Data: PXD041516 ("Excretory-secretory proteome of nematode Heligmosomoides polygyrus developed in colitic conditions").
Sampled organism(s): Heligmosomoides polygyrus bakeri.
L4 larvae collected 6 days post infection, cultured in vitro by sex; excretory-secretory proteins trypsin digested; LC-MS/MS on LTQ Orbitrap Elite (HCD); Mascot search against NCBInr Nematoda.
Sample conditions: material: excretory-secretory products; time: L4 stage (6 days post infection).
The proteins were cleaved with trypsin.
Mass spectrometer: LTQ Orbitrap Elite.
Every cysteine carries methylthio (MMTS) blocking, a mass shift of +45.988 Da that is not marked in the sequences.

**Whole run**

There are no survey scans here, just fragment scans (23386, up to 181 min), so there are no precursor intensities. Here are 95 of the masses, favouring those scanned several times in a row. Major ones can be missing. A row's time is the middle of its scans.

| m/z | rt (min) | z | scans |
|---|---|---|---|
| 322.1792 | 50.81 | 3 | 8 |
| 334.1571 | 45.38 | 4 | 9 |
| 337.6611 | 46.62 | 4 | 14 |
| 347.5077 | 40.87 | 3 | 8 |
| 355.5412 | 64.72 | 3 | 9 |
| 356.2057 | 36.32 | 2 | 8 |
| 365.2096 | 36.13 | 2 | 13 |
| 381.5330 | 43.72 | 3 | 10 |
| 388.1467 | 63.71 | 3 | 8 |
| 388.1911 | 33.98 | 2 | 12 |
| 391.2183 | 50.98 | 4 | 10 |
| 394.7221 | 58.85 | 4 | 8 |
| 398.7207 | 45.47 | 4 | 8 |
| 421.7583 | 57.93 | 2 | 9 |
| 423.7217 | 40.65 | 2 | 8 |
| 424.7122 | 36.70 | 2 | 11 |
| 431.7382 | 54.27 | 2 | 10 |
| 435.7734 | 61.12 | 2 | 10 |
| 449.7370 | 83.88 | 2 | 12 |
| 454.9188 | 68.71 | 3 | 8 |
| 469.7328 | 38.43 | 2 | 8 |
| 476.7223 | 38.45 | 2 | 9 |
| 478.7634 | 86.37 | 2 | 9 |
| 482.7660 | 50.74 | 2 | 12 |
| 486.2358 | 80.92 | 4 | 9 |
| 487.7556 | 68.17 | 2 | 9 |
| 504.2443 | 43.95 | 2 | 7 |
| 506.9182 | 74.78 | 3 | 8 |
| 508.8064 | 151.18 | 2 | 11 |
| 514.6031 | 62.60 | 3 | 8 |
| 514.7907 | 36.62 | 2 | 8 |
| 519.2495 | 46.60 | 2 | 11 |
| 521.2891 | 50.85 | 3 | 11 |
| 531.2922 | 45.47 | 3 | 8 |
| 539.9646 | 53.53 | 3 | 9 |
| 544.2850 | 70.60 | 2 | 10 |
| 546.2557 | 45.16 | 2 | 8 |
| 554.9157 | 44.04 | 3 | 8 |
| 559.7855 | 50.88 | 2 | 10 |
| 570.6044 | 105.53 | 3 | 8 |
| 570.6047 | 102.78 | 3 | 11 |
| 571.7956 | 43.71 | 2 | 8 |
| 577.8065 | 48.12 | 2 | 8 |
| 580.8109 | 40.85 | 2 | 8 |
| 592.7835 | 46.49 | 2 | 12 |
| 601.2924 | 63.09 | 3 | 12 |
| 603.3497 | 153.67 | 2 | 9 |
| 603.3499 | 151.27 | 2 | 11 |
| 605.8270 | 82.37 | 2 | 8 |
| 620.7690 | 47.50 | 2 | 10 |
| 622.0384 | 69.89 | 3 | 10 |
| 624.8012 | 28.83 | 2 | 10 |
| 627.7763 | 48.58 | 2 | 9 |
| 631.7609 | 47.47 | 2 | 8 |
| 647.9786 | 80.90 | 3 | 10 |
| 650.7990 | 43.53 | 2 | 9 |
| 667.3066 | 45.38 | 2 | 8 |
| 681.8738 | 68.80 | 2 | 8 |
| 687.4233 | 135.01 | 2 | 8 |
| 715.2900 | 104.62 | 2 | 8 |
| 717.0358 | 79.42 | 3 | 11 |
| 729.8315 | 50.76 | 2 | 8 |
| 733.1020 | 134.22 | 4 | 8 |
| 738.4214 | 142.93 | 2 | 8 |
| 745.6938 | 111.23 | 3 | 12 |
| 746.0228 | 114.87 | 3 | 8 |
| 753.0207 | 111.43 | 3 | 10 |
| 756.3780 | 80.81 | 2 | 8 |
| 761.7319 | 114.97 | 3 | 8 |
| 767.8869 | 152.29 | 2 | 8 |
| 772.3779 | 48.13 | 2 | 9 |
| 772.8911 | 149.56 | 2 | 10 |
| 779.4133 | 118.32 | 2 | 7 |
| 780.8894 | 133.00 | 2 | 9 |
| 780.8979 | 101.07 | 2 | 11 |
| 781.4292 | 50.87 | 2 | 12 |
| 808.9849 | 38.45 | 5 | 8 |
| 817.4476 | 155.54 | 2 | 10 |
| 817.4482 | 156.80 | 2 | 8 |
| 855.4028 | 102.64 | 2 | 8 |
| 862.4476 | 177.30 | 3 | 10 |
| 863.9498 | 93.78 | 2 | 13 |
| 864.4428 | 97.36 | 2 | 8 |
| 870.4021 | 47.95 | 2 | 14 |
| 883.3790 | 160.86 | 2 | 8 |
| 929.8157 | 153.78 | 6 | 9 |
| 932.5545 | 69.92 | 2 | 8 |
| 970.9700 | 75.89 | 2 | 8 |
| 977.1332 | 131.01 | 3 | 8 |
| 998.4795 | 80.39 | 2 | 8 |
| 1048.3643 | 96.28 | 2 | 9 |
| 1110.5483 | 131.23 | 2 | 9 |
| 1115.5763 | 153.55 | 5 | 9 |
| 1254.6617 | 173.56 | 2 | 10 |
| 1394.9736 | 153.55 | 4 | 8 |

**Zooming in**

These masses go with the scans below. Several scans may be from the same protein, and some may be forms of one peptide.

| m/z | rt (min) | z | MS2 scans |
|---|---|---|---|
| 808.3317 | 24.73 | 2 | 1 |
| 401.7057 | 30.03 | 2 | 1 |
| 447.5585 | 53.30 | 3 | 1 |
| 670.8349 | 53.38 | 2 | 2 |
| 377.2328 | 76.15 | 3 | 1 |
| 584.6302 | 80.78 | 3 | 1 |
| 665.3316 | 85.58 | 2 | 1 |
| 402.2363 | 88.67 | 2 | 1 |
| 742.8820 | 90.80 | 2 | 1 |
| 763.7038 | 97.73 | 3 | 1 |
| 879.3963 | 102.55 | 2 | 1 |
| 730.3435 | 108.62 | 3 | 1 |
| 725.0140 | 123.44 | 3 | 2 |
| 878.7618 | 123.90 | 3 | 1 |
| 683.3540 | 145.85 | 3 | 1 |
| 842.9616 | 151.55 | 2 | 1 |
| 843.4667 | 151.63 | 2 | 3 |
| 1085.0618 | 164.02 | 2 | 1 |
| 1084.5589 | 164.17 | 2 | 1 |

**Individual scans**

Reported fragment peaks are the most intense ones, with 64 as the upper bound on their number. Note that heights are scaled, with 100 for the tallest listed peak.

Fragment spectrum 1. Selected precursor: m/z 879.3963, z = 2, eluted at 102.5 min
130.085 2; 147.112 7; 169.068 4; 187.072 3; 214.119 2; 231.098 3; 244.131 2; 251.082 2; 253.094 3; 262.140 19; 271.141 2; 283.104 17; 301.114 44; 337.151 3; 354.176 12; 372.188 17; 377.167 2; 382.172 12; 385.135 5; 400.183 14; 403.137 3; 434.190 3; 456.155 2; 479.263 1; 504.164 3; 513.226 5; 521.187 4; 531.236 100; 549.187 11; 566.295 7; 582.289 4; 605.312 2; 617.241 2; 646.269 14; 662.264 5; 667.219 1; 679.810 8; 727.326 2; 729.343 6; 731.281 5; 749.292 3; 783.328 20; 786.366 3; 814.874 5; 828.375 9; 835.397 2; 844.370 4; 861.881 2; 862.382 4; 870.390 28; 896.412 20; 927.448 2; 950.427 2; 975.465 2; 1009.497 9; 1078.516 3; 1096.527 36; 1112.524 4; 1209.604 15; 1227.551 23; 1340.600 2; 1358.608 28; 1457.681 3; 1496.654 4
Sequence: EGNVCISILHDPGDDK
Probability correct: 99%
Source protein: E2 ubiquitin-conjugating enzyme (HPBE_LOCUS9038, A0A183FNG4)
What each peak is: 147.112 y1, 262.140 y2, 377.167 y3, 434.190 y4, 646.269 y6, 783.328 y7, 896.412 y8, 1009.497 y9, 1096.527 y10, 1209.604 y11, 605.312 y11^2+, 1358.608 y12, 679.810 y12^2+, 1457.681 y13, 729.343 y13^2+, 786.366 y14^2+, 814.874 y15^2+, 187.072 b2, 301.114 b3, 400.183 b4, 662.264 b6, 749.292 b7, 862.382 b8, 975.465 b9, 1112.524 b10, 1227.551 b11, 1496.654 b14, 130.085 y1-17, 244.131 y2-18, 513.226 y5-18, 1078.516 y10-18, 1340.600 y12-18, 283.104 b3-18, 382.172 b4-18, 731.281 b7-18, 844.370 b8-18, 372.188 a4, 870.390 parent-18^2+, 214.119 internal NV, 253.094 internal HD, 271.141 internal GNV, 385.135 internal DPGD, 479.263 internal ILHD

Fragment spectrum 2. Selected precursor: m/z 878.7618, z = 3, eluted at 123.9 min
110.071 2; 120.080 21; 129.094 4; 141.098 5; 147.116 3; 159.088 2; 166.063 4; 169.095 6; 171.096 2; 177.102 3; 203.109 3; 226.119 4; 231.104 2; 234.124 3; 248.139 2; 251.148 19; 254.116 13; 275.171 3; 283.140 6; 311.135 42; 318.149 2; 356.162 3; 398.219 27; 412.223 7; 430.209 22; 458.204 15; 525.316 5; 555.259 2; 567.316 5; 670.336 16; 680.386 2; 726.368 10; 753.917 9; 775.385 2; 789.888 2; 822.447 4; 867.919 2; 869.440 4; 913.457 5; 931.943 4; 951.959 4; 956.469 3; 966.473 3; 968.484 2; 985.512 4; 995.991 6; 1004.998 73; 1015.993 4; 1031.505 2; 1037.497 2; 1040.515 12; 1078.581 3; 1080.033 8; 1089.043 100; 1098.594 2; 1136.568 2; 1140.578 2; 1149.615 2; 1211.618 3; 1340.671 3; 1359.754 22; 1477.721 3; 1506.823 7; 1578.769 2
Sequence: (pyro)-QAAGFPAPGYLTHEAVQWSDIHQK
Probability correct: 99%
Source protein: Apyrase (A0A183G8J6)
What each peak is: 147.116 y1, 275.171 y2, 525.316 y4, 913.457 y7, 1140.578 y9, 1211.618 y10, 1340.671 y11, 1477.721 y12, 1578.769 y13, 789.888 y13^2+, 956.469 y16^2+, 1004.998 y17^2+, 1040.515 y18^2+, 1089.043 y19^2+, 254.116 b3, 311.135 b4, 458.204 b5, 555.259 b6, 995.991 y17-18^2+, 1031.505 y18-18^2+, 1080.033 y19-18^2+, 226.119 a3, 283.140 a4, 430.209 a5, 251.148 internal IH, 110.071 imm. H, 120.080 imm. F

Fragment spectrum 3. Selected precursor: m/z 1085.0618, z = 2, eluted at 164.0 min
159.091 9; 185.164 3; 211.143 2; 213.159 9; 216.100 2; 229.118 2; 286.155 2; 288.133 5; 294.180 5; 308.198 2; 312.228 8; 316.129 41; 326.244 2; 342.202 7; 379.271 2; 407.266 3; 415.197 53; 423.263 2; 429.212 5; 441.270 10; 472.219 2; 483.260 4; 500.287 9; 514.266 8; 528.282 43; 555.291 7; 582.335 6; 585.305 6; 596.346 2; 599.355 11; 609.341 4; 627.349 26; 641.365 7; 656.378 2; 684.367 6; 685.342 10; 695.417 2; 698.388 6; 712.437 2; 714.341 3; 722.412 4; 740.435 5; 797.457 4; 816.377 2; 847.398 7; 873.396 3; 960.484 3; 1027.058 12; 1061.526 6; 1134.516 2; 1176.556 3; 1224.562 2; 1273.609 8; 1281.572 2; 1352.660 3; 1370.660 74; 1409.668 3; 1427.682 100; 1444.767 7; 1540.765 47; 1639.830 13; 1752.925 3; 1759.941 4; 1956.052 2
Sequence: WEVLVIGPPDTLYEGGFFK isolated at M+2
Probability correct: 99%
Source protein: E2 ubiquitin-conjugating enzyme (HPBE_LOCUS9038, A0A183FNG4)
What each peak is: 294.180 y2, 555.291 y5, 847.398 y7, 960.484 y8, 1061.526 y9, 1176.556 y10, 1273.609 y11, 1370.660 y12, 1427.682 y13, 714.341 y13^2+, 1540.765 y14, 1639.830 y15, 1752.925 y16, 316.129 b2, 415.197 b3, 528.282 b4, 627.349 b5, 740.435 b6, 797.457 b7, 1352.660 y12-18, 1409.668 y13-18, 609.341 b5-18, 288.133 a2, 500.287 a4, 599.355 a5, 712.437 a6, 185.164 internal VL-28, 213.159 internal VL, 229.118 internal EV, 312.228 internal VLV, 326.244 internal LVI, 342.202 internal EVL, 441.270 internal EVLV, 159.091 imm. W

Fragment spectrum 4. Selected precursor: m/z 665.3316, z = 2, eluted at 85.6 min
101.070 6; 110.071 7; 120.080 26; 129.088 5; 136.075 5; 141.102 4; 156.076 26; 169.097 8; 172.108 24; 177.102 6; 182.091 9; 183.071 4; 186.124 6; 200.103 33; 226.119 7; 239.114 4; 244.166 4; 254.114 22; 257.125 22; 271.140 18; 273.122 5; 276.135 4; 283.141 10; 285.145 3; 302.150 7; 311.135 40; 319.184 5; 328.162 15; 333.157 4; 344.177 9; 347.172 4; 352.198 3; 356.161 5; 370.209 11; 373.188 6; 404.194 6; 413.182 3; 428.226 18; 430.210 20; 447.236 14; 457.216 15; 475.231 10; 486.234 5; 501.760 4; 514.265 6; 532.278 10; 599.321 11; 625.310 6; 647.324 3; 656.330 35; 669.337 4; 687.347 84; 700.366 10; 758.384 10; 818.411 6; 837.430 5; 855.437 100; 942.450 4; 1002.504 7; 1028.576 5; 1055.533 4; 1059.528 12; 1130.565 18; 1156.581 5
Sequence: QAAGFPAPGYLTH
Probability correct: 99%
Source protein: Apyrase (A0A183G8J6)
What each peak is: 156.076 y1, 257.125 y2, 370.209 y3, 687.347 y6, 344.177 y6^2+, 758.384 y7, 855.437 y8, 428.226 y8^2+, 1002.504 y9, 501.760 y9^2+, 1059.528 y10, 1130.565 y11, 200.103 b2, 271.140 b3, 328.162 b4, 475.231 b5, 239.114 y2-18, 352.198 y3-18, 669.337 y6-18, 837.430 y8-18, 182.091 b2-18, 254.114 b3-17, 311.135 b4-17, 457.216 b5-18, 625.310 b7-18, 942.450 b10-18, 1055.533 b11-18, 1156.581 b12-18, 101.070 a1, 172.108 a2, 447.236 a5, 656.330 parent-18^2+, 141.102 internal PA-28, 169.097 internal PA, 226.119 internal APG, 276.135 internal AGF, 302.150 internal GFP, 347.172 internal AAGF, 373.188 internal AGFP, 486.234 internal PAPGY, 532.278 internal PGYLT, 599.321 internal PAPGYL, 110.071 imm. H, 120.080 imm. F, 136.075 imm. Y

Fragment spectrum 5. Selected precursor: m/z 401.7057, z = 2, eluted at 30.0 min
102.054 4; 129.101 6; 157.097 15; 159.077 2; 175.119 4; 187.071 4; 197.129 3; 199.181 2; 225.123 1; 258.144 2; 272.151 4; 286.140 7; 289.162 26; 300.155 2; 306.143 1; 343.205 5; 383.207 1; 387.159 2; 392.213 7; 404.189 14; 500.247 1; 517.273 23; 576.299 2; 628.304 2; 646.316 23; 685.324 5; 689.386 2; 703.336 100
Sequence: VGELDNR
Probability correct: 99%
Source protein: Apyrase (A0A183G8J6)
What each peak is: 175.119 y1, 289.162 y2, 404.189 y3, 517.273 y4, 646.316 y5, 703.336 y6, 157.097 b2, 286.140 b3, 387.159 y3-17, 500.247 y4-17, 685.324 y6-18, 129.101 a2, 258.144 a3, 159.077 internal GE-28, 187.071 internal GE, 300.155 internal GEL, 102.054 imm. E

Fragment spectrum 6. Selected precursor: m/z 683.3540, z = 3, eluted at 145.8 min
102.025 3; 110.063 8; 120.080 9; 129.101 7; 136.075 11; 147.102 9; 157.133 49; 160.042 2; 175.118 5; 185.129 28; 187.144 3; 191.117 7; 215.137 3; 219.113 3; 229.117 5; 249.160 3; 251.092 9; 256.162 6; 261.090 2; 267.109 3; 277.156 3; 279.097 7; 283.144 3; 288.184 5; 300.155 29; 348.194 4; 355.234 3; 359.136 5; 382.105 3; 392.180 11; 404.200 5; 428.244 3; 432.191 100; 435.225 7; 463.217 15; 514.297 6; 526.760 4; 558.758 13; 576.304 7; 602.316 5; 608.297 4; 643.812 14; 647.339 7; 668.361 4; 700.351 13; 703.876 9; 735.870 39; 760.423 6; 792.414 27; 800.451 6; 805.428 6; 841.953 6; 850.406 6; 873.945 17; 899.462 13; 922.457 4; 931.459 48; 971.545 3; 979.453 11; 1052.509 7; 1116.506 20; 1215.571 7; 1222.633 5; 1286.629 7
Sequence: ALDYLAIAVHELAQM(ox)SER isolated at M+2
Probability correct: 99%
Source protein: Histidine ammonia-lyase (HPBE_LOCUS15083, A0A3P8DLV0)
What each peak is: 175.118 y1, 850.406 y7, 979.453 y8, 1116.506 y9, 558.758 y9^2+, 1215.571 y10, 608.297 y10^2+, 1286.629 y11, 643.812 y11^2+, 700.351 y12^2+, 735.870 y13^2+, 792.414 y14^2+, 873.945 y15^2+, 931.459 y16^2+, 185.129 b2, 300.155 b3, 463.217 b4, 576.304 b5, 647.339 b6, 760.423 b7, 1052.509 y9-64, 526.760 y9-64^2+, 703.876 y13-64^2+, 899.462 y16-64^2+, 922.457 y16-18^2+, 157.133 a2, 435.225 a4, 229.117 internal LD, 249.160 internal YL-28, 267.109 internal HE, 277.156 internal YL, 279.097 internal DY, 348.194 internal YLA, 355.234 internal AIAV, 392.180 internal LDY, 136.075 imm. Y

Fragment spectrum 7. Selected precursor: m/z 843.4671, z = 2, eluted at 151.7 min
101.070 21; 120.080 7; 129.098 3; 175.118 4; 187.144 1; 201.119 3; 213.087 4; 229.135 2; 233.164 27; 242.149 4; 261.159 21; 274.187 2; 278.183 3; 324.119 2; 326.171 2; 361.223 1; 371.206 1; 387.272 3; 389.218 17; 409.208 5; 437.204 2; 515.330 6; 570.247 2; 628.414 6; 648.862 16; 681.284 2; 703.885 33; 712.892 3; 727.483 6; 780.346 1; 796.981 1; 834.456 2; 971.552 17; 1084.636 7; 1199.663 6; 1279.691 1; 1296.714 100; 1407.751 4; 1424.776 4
Sequence: FLQPDIEDVIQLVR isolated at M+1
Probability correct: 99%
Source protein: Histidine ammonia-lyase (HPBE_LOCUS15083, A0A3P8DLV0)
What each peak is: 175.118 y1, 274.187 y2, 387.272 y3, 515.330 y4, 628.414 y5, 727.483 y6, 971.552 y8, 1084.636 y9, 1199.663 y10, 1296.714 y11, 648.862 y11^2+, 1424.776 y12, 712.892 y12^2+, 261.159 b2, 389.218 b3, 1279.691 y11-17, 1407.751 y12-17, 703.885 y12-18^2+, 371.206 b3-18, 233.164 a2, 361.223 a3, 834.456 parent-17^2+, 213.087 internal PD, 242.149 internal LQ, 326.171 internal PDI, 101.070 imm. Q, 120.080 imm. F

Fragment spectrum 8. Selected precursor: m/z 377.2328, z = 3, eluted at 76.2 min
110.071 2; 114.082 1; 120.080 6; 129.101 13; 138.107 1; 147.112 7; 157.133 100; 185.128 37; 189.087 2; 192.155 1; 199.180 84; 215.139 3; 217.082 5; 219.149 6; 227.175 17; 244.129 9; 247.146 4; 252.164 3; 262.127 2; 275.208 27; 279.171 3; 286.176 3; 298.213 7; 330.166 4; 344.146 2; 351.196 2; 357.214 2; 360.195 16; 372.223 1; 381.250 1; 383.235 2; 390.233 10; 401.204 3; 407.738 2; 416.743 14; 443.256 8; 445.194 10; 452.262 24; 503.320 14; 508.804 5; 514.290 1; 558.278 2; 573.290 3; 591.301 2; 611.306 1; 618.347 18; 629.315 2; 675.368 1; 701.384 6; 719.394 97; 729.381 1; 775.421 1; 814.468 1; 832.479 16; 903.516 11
Sequence: LIAITDLDKK
Probability correct: 99%
Source protein: Apyrase (A0A183G8J6)
What each peak is: 147.112 y1, 275.208 y2, 138.107 y2^2+, 390.233 y3, 503.320 y4, 252.164 y4^2+, 618.347 y5, 719.394 y6, 832.479 y7, 416.743 y7^2+, 903.516 y8, 452.262 y8^2+, 508.804 y9^2+, 227.175 b2, 298.213 b3, 129.101 y1-18, 372.223 y3-18, 701.384 y6-18, 351.196 y6-18^2+, 814.468 y7-18, 407.738 y7-18^2+, 443.256 y8-18^2+, 199.180 a2, 157.133 internal IA-28, 185.128 internal IA, 189.087 internal TD-28, 215.139 internal IT, 217.082 internal TD, 244.129 internal DK, 286.176 internal AIT, 330.166 internal ITD, 344.146 internal DLD, 357.214 internal LDK, 401.204 internal AITD, 445.194 internal TDLD

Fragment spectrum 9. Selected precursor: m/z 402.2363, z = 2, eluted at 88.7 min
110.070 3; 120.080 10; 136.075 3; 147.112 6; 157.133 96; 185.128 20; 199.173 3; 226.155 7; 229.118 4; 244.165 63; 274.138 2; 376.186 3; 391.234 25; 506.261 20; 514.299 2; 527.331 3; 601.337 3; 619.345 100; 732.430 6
Sequence: AILDFPK
Probability correct: 99%
Source protein: E2 ubiquitin-conjugating enzyme (HPBE_LOCUS9038, A0A183FNG4)
What each peak is: 147.112 y1, 244.165 y2, 391.234 y3, 506.261 y4, 619.345 y5, 732.430 y6, 185.128 b2, 226.155 y2-18, 601.337 y5-18, 157.133 a2, 229.118 internal LD, 376.186 internal LDF, 120.080 imm. F

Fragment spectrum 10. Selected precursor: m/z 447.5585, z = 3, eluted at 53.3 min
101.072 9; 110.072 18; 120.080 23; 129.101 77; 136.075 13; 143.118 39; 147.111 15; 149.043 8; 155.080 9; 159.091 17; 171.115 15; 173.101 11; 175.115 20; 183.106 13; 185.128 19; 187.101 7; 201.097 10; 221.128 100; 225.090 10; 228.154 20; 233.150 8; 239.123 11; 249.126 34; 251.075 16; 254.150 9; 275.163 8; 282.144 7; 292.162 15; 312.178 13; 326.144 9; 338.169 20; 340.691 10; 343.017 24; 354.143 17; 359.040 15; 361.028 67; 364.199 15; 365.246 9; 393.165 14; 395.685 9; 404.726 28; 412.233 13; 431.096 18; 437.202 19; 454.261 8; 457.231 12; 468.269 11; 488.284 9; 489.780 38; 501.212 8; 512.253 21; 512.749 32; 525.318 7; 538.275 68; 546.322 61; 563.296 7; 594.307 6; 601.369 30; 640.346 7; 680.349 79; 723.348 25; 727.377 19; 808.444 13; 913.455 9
Compared with scan 2, this peptide measures about 1293.61 Da lighter. Shared peaks include scan 2's y1, y4 and y7.
Sequence: EAVQWSDIHQK
Probability correct: 90%
Source protein: Apyrase (A0A183G8J6)
What each peak is: 147.111 y1, 412.233 y3, 525.318 y4, 640.346 y5, 727.377 y6, 913.455 y7, 457.231 y7^2+, 129.101 y1-18, 512.253 y8-18^2+, 512.749 y8-17^2+, 282.144 b3-18, 101.072 imm. Q, 110.072 imm. H, 159.091 imm. W

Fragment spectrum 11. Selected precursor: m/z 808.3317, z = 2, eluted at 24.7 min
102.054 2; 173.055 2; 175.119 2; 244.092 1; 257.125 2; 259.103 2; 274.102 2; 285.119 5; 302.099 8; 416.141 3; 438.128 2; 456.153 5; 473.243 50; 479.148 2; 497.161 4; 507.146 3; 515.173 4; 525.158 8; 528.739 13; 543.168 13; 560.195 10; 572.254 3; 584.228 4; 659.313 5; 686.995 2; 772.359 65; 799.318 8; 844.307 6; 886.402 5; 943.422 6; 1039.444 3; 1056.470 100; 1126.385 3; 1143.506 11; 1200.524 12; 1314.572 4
Sequence: DGENGSP(ox)GNP(ox)GEP(ox)GQR
Probability correct: 75%
Source protein: Col_cuticle_N domain-containing protein (HPBE_LOCUS4350, A0A183FDL6), if the peptide is right
What each peak is: 175.119 y1, 473.243 y4, 659.313 y6, 772.359 y7, 886.402 y8, 943.422 y9, 1056.470 y10, 528.739 y10^2+, 1143.506 y11, 572.254 y11^2+, 1200.524 y12, 1314.572 y13, 173.055 b2, 302.099 b3, 416.141 b4, 560.195 b6, 844.307 b9, 1039.444 y10-17, 543.168 b6-17, 1126.385 b12-17, 274.102 a3, 244.092 internal EN, 259.103 internal NGS, 285.119 internal P(ox)GN, 584.228 internal P(ox)GNP(ox)GE, 102.054 imm. E

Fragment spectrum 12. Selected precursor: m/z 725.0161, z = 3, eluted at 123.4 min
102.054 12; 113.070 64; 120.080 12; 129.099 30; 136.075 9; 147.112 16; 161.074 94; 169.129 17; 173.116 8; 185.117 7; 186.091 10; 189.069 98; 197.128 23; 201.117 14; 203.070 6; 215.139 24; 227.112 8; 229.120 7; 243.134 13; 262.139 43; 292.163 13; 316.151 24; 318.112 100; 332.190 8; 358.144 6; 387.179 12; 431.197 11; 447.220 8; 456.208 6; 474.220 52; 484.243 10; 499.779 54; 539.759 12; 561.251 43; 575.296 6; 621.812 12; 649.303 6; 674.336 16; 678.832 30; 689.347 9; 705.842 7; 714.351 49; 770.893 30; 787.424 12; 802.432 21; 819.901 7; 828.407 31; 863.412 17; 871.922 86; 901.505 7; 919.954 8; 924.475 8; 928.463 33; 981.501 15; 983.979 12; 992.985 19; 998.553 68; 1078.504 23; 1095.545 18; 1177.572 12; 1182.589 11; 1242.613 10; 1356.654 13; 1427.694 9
Sequence: GMELSDLANFNGHLLSPDDK
Probability correct: 90%
Source protein: Apyrase (A0A183G8J6)
What each peak is: 147.112 y1, 262.139 y2, 474.220 y4, 561.251 y5, 674.336 y6, 787.424 y7, 924.475 y8, 981.501 y9, 1095.545 y10, 1242.613 y11, 621.812 y11^2+, 1356.654 y12, 678.832 y12^2+, 1427.694 y13, 714.351 y13^2+, 770.893 y14^2+, 828.407 y15^2+, 871.922 y16^2+, 928.463 y17^2+, 992.985 y18^2+, 189.069 b2, 318.112 b3, 431.197 b4, 456.208 y4-18, 539.759 y10-17^2+, 705.842 y13-17^2+, 863.412 y16-17^2+, 919.954 y17-17^2+, 983.979 y18-18^2+, 161.074 a2, 215.139 internal EL-28, 229.120 internal DL, 243.134 internal EL, 316.151 internal LSD, 102.054 imm. E, 120.080 imm. F
Probable co-eluting peptide: YKPEMPFGQVPVLEIDGQK [z=3] - 292.163 b2, 447.220 y4, 649.303 b5, 689.347 y6, 802.432 y7, 901.505 y8, 998.553 y9, 1078.504 b9, 1177.572 b10

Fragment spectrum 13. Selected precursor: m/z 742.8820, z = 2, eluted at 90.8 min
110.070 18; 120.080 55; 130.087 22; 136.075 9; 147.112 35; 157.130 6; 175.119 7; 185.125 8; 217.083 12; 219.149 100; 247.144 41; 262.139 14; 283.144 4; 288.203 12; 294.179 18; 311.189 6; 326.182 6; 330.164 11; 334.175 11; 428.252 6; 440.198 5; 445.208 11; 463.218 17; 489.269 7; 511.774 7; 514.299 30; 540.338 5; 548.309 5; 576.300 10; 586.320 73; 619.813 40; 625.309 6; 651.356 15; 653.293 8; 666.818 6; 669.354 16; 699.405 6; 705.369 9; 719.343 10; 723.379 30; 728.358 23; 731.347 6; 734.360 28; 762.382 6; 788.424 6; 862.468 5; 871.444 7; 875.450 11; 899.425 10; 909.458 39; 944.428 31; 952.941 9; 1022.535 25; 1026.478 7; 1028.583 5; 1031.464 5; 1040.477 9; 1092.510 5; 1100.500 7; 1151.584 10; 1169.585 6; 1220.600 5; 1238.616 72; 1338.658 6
Sequence: FVSEIWHPNIDK
Probability correct: 99%
Source protein: E2 ubiquitin-conjugating enzyme (HPBE_LOCUS9038, A0A183FNG4)
What each peak is: 147.112 y1, 262.139 y2, 489.269 y4, 586.320 y5, 723.379 y6, 909.458 y7, 1022.535 y8, 511.774 y8^2+, 1151.584 y9, 1238.616 y10, 619.813 y10^2+, 247.144 b2, 334.175 b3, 463.218 b4, 576.300 b5, 762.382 b6, 1338.658 b11, 130.087 y1-17, 705.369 y6-18, 1220.600 y10-18, 445.208 b4-18, 219.149 a2, 548.309 a5, 734.360 parent-17^2+, 217.083 internal SE, 330.164 internal SEI, 110.070 imm. H, 120.080 imm. F

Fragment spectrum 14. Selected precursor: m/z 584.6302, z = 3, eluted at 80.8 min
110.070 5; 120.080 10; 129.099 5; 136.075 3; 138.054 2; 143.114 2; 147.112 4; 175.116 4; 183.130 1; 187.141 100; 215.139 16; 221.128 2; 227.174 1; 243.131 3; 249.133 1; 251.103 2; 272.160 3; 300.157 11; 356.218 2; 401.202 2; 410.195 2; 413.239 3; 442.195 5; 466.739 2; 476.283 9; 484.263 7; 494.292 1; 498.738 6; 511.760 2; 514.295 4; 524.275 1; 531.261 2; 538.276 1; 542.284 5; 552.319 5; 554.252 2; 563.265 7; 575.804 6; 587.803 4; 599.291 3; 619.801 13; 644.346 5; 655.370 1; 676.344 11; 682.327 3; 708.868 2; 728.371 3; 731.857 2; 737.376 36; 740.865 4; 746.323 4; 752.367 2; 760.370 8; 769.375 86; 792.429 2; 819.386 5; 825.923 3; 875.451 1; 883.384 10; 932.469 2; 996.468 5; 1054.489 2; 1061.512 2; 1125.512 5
Sequence: TIGELLEIHM(ox)DHTAR
Probability correct: 99%
Source protein: SHSP domain-containing protein (HPBE_LOCUS11284, A0A183FTB0)
What each peak is: 175.116 y1, 484.263 y4, 599.291 y5, 746.323 y6, 883.384 y7, 442.195 y7^2+, 996.468 y8, 498.738 y8^2+, 1125.512 y9, 563.265 y9^2+, 619.801 y10^2+, 676.344 y11^2+, 740.865 y12^2+, 769.375 y13^2+, 825.923 y14^2+, 215.139 b2, 272.160 b3, 401.202 b4, 682.327 y6-64, 819.386 y7-64, 410.195 y7-64^2+, 932.469 y8-64, 466.739 y8-64^2+, 1061.512 y9-64, 531.261 y9-64^2+, 554.252 y9-18^2+, 587.803 y10-64^2+, 644.346 y11-64^2+, 708.868 y12-64^2+, 731.857 y12-18^2+, 737.376 y13-64^2+, 760.370 y13-18^2+, 187.141 a2, 227.174 internal LL, 300.157 internal IGE, 356.218 internal ELL, 413.239 internal IGEL, 110.070 imm. H

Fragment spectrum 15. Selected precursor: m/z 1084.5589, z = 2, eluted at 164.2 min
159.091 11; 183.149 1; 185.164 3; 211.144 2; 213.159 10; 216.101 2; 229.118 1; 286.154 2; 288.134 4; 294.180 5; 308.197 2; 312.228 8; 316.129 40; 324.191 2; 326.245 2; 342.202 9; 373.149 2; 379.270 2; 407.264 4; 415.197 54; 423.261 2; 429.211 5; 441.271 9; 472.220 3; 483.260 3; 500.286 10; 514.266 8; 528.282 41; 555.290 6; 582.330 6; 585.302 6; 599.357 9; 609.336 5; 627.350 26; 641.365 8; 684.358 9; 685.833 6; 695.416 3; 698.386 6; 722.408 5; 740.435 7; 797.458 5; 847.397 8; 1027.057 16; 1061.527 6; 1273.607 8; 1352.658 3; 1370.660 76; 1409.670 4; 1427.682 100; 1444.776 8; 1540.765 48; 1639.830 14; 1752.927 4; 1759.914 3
Sequence: WEVLVIGPPDTLYEGGFFK isolated at M+1
Probability correct: 99%
Source protein: E2 ubiquitin-conjugating enzyme (HPBE_LOCUS9038, A0A183FNG4)
What each peak is: 294.180 y2, 555.290 y5, 847.397 y7, 1061.527 y9, 1273.607 y11, 1370.660 y12, 685.833 y12^2+, 1427.682 y13, 1540.765 y14, 1639.830 y15, 1752.927 y16, 316.129 b2, 415.197 b3, 528.282 b4, 627.350 b5, 740.435 b6, 797.458 b7, 1352.658 y12-18, 1409.670 y13-18, 609.336 b5-18, 288.134 a2, 500.286 a4, 599.357 a5, 185.164 internal VL-28, 213.159 internal VL, 229.118 internal EV, 312.228 internal VLV, 324.191 internal EVL-18, 326.245 internal LVI, 342.202 internal EVL, 441.271 internal EVLV, 159.091 imm. W

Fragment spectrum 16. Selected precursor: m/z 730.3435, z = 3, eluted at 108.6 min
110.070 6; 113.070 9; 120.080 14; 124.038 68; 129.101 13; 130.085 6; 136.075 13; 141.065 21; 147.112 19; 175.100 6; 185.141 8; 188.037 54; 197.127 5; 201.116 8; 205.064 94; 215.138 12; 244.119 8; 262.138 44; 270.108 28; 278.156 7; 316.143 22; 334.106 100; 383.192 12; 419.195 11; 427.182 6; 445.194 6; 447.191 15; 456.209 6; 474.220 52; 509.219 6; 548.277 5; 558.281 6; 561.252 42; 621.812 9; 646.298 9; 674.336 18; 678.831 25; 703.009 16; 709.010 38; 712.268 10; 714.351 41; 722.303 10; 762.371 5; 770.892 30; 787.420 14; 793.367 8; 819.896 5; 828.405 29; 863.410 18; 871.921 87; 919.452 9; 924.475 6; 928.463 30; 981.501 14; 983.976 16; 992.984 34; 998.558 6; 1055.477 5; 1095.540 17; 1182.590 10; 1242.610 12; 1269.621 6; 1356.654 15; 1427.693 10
Compared with scan 12, this peptide measures about 15.98 Da heavier. The peaks in common include that scan's y12^2+, y13, y13^2+, y14^2+, y15^2+, y16^2+, y17^2+ and y18^2+. Moved by the same mass: that scan's b4 to 447.191.
Sequence: GM(ox)ELSDLANFNGHLLSPDDK
Probability correct: 99%
Source protein: Apyrase (A0A183G8J6)
What each peak is: 147.112 y1, 262.138 y2, 474.220 y4, 561.252 y5, 674.336 y6, 787.420 y7, 924.475 y8, 981.501 y9, 1095.540 y10, 548.277 y10^2+, 1242.610 y11, 621.812 y11^2+, 1356.654 y12, 678.831 y12^2+, 1427.693 y13, 714.351 y13^2+, 770.892 y14^2+, 828.405 y15^2+, 871.921 y16^2+, 928.463 y17^2+, 992.984 y18^2+, 205.064 b2, 334.106 b3, 447.191 b4, 129.101 y1-18, 130.085 y1-17, 456.209 y4-18, 762.371 y14-17^2+, 819.896 y15-17^2+, 863.410 y16-17^2+, 919.452 y17-18^2+, 983.976 y18-18^2+, 141.065 b2-64, 270.108 b3-64, 383.192 b4-64, 419.195 a4, 709.010 parent-64^3+, 445.194 internal ELSD, 110.070 imm. H, 120.080 imm. F

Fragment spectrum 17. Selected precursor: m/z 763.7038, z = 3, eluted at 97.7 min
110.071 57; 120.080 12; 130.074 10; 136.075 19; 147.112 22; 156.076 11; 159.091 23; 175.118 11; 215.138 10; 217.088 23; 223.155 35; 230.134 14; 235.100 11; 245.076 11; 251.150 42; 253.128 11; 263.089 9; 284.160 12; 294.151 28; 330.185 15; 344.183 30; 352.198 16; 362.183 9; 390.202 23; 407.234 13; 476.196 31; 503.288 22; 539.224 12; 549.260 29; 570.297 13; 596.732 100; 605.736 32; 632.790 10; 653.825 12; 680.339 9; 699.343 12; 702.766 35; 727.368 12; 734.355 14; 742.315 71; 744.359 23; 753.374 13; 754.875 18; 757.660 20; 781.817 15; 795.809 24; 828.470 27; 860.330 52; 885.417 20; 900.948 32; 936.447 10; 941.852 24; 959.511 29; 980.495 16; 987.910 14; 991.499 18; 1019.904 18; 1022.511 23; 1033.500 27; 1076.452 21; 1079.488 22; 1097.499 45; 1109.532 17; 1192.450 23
Sequence: unidentified

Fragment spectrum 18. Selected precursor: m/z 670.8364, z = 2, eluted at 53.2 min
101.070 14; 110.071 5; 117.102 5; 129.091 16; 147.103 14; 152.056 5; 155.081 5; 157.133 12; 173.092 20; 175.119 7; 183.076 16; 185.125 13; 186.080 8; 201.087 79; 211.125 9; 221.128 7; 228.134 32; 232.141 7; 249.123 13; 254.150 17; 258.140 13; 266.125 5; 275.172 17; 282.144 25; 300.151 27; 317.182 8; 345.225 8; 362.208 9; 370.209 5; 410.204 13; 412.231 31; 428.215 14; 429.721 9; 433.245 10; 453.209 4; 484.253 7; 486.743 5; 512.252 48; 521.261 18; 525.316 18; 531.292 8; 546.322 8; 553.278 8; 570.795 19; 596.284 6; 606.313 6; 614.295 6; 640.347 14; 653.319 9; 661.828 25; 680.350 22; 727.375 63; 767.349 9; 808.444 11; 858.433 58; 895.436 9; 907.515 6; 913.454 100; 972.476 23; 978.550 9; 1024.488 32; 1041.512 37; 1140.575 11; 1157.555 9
Same neutral mass as scan 10, in a different charge state and at about the same time. The peaks in common include that scan's y3, y4, y5, y6 and y7.
Sequence: EAVQWSDIHQK
Probability correct: 99%
Source protein: Apyrase (A0A183G8J6)
What each peak is: 275.172 y2, 412.231 y3, 525.316 y4, 640.347 y5, 727.375 y6, 913.454 y7, 1041.512 y8, 521.261 y8^2+, 1140.575 y9, 570.795 y9^2+, 606.313 y10^2+, 201.087 b2, 428.215 b4, 614.295 b5, 895.436 y7-18, 1024.488 y8-17, 512.252 y8-18^2+, 183.076 b2-18, 282.144 b3-18, 410.204 b4-18, 596.284 b5-18, 173.092 a2, 661.828 parent-18^2+, 228.134 internal VQ, 266.125 internal HQ, 453.209 internal SDIH, 101.070 imm. Q, 110.071 imm. H

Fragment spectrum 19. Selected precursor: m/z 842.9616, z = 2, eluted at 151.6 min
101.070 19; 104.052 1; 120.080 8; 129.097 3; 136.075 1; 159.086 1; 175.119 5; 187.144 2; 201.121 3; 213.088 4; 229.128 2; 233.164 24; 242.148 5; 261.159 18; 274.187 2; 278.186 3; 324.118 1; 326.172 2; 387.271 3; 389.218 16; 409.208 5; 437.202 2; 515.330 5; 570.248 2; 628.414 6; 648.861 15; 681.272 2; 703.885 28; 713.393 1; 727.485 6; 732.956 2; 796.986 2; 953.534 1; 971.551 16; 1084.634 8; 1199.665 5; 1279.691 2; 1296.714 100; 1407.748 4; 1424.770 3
Sequence: FLQPDIEDVIQLVR
Probability correct: 90%
Source protein: Histidine ammonia-lyase (HPBE_LOCUS15083, A0A3P8DLV0)
What each peak is: 175.119 y1, 274.187 y2, 387.271 y3, 515.330 y4, 628.414 y5, 727.485 y6, 971.551 y8, 1084.634 y9, 1199.665 y10, 1296.714 y11, 648.861 y11^2+, 1424.770 y12, 261.159 b2, 389.218 b3, 953.534 y8-18, 1279.691 y11-17, 1407.748 y12-17, 703.885 y12-18^2+, 233.164 a2, 213.088 internal PD, 242.148 internal LQ, 326.172 internal PDI, 101.070 imm. Q, 120.080 imm. F

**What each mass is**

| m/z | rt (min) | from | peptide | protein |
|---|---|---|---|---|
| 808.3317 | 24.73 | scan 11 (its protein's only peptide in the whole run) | DGENGSP(ox)GNP(ox)GEP(ox)GQR (uncertain) | Col_cuticle_N domain-containing protein (A0A183FDL6), if the peptide is right (rests on one peptide) |
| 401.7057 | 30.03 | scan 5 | VGELDNR | Apyrase (A0A183G8J6) |
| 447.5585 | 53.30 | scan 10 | EAVQWSDIHQK | Apyrase (A0A183G8J6) |
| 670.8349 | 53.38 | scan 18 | EAVQWSDIHQK | Apyrase (A0A183G8J6) |
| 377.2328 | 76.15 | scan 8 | LIAITDLDKK | Apyrase (A0A183G8J6) |
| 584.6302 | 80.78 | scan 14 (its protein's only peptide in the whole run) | TIGELLEIHM(ox)DHTAR | SHSP domain-containing protein (A0A183FTB0) (rests on one peptide) |
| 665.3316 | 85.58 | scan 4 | QAAGFPAPGYLTH | Apyrase (A0A183G8J6) |
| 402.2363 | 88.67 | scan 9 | AILDFPK | E2 ubiquitin-conjugating enzyme (A0A183FNG4) |
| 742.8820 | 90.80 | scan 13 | FVSEIWHPNIDK | E2 ubiquitin-conjugating enzyme (A0A183FNG4) |
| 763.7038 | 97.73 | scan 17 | unassigned | - |
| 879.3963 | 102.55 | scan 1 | EGNVCISILHDPGDDK | E2 ubiquitin-conjugating enzyme (A0A183FNG4) |
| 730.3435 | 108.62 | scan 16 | GM(ox)ELSDLANFNGHLLSPDDK | Apyrase (A0A183G8J6) |
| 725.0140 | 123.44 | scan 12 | GMELSDLANFNGHLLSPDDK | Apyrase (A0A183G8J6) |
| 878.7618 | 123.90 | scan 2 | (pyro)-QAAGFPAPGYLTHEAVQWSDIHQK | Apyrase (A0A183G8J6) |
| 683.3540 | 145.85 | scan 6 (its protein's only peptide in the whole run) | ALDYLAIAVHELAQM(ox)SER isolated at M+2 | Histidine ammonia-lyase (A0A3P8DLV0) (rests on one peptide) |
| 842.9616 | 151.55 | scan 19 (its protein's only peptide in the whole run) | FLQPDIEDVIQLVR | Histidine ammonia-lyase (A0A3P8DLV0) (rests on one peptide) |
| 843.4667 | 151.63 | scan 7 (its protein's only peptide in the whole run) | FLQPDIEDVIQLVR isolated at M+1 | Histidine ammonia-lyase (A0A3P8DLV0) (rests on one peptide) |
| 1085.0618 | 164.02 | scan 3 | WEVLVIGPPDTLYEGGFFK isolated at M+2 | E2 ubiquitin-conjugating enzyme (A0A183FNG4) |
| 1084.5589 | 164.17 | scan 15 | WEVLVIGPPDTLYEGGFFK isolated at M+1 | E2 ubiquitin-conjugating enzyme (A0A183FNG4) |

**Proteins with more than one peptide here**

- Scans 1, 3, 9, 13 and 15: 4 peptides of E2 ubiquitin-conjugating enzyme (HPBE_LOCUS9038, A0A183FNG4). These scans cover residues 51-76 and 87-114 of its 175 residues.
- Scans 2, 4, 5, 8, 10, 12, 16 and 18: 6 peptides of Apyrase (A0A183G8J6). These scans cover residues 18-27, 77-96, 184-207 and 248-254 of its 316 residues.
- Scans 6, 7 and 19: 2 peptides of Histidine ammonia-lyase (HPBE_LOCUS15083, A0A3P8DLV0). These scans cover residues 451-468 and 594-607 of its 648 residues.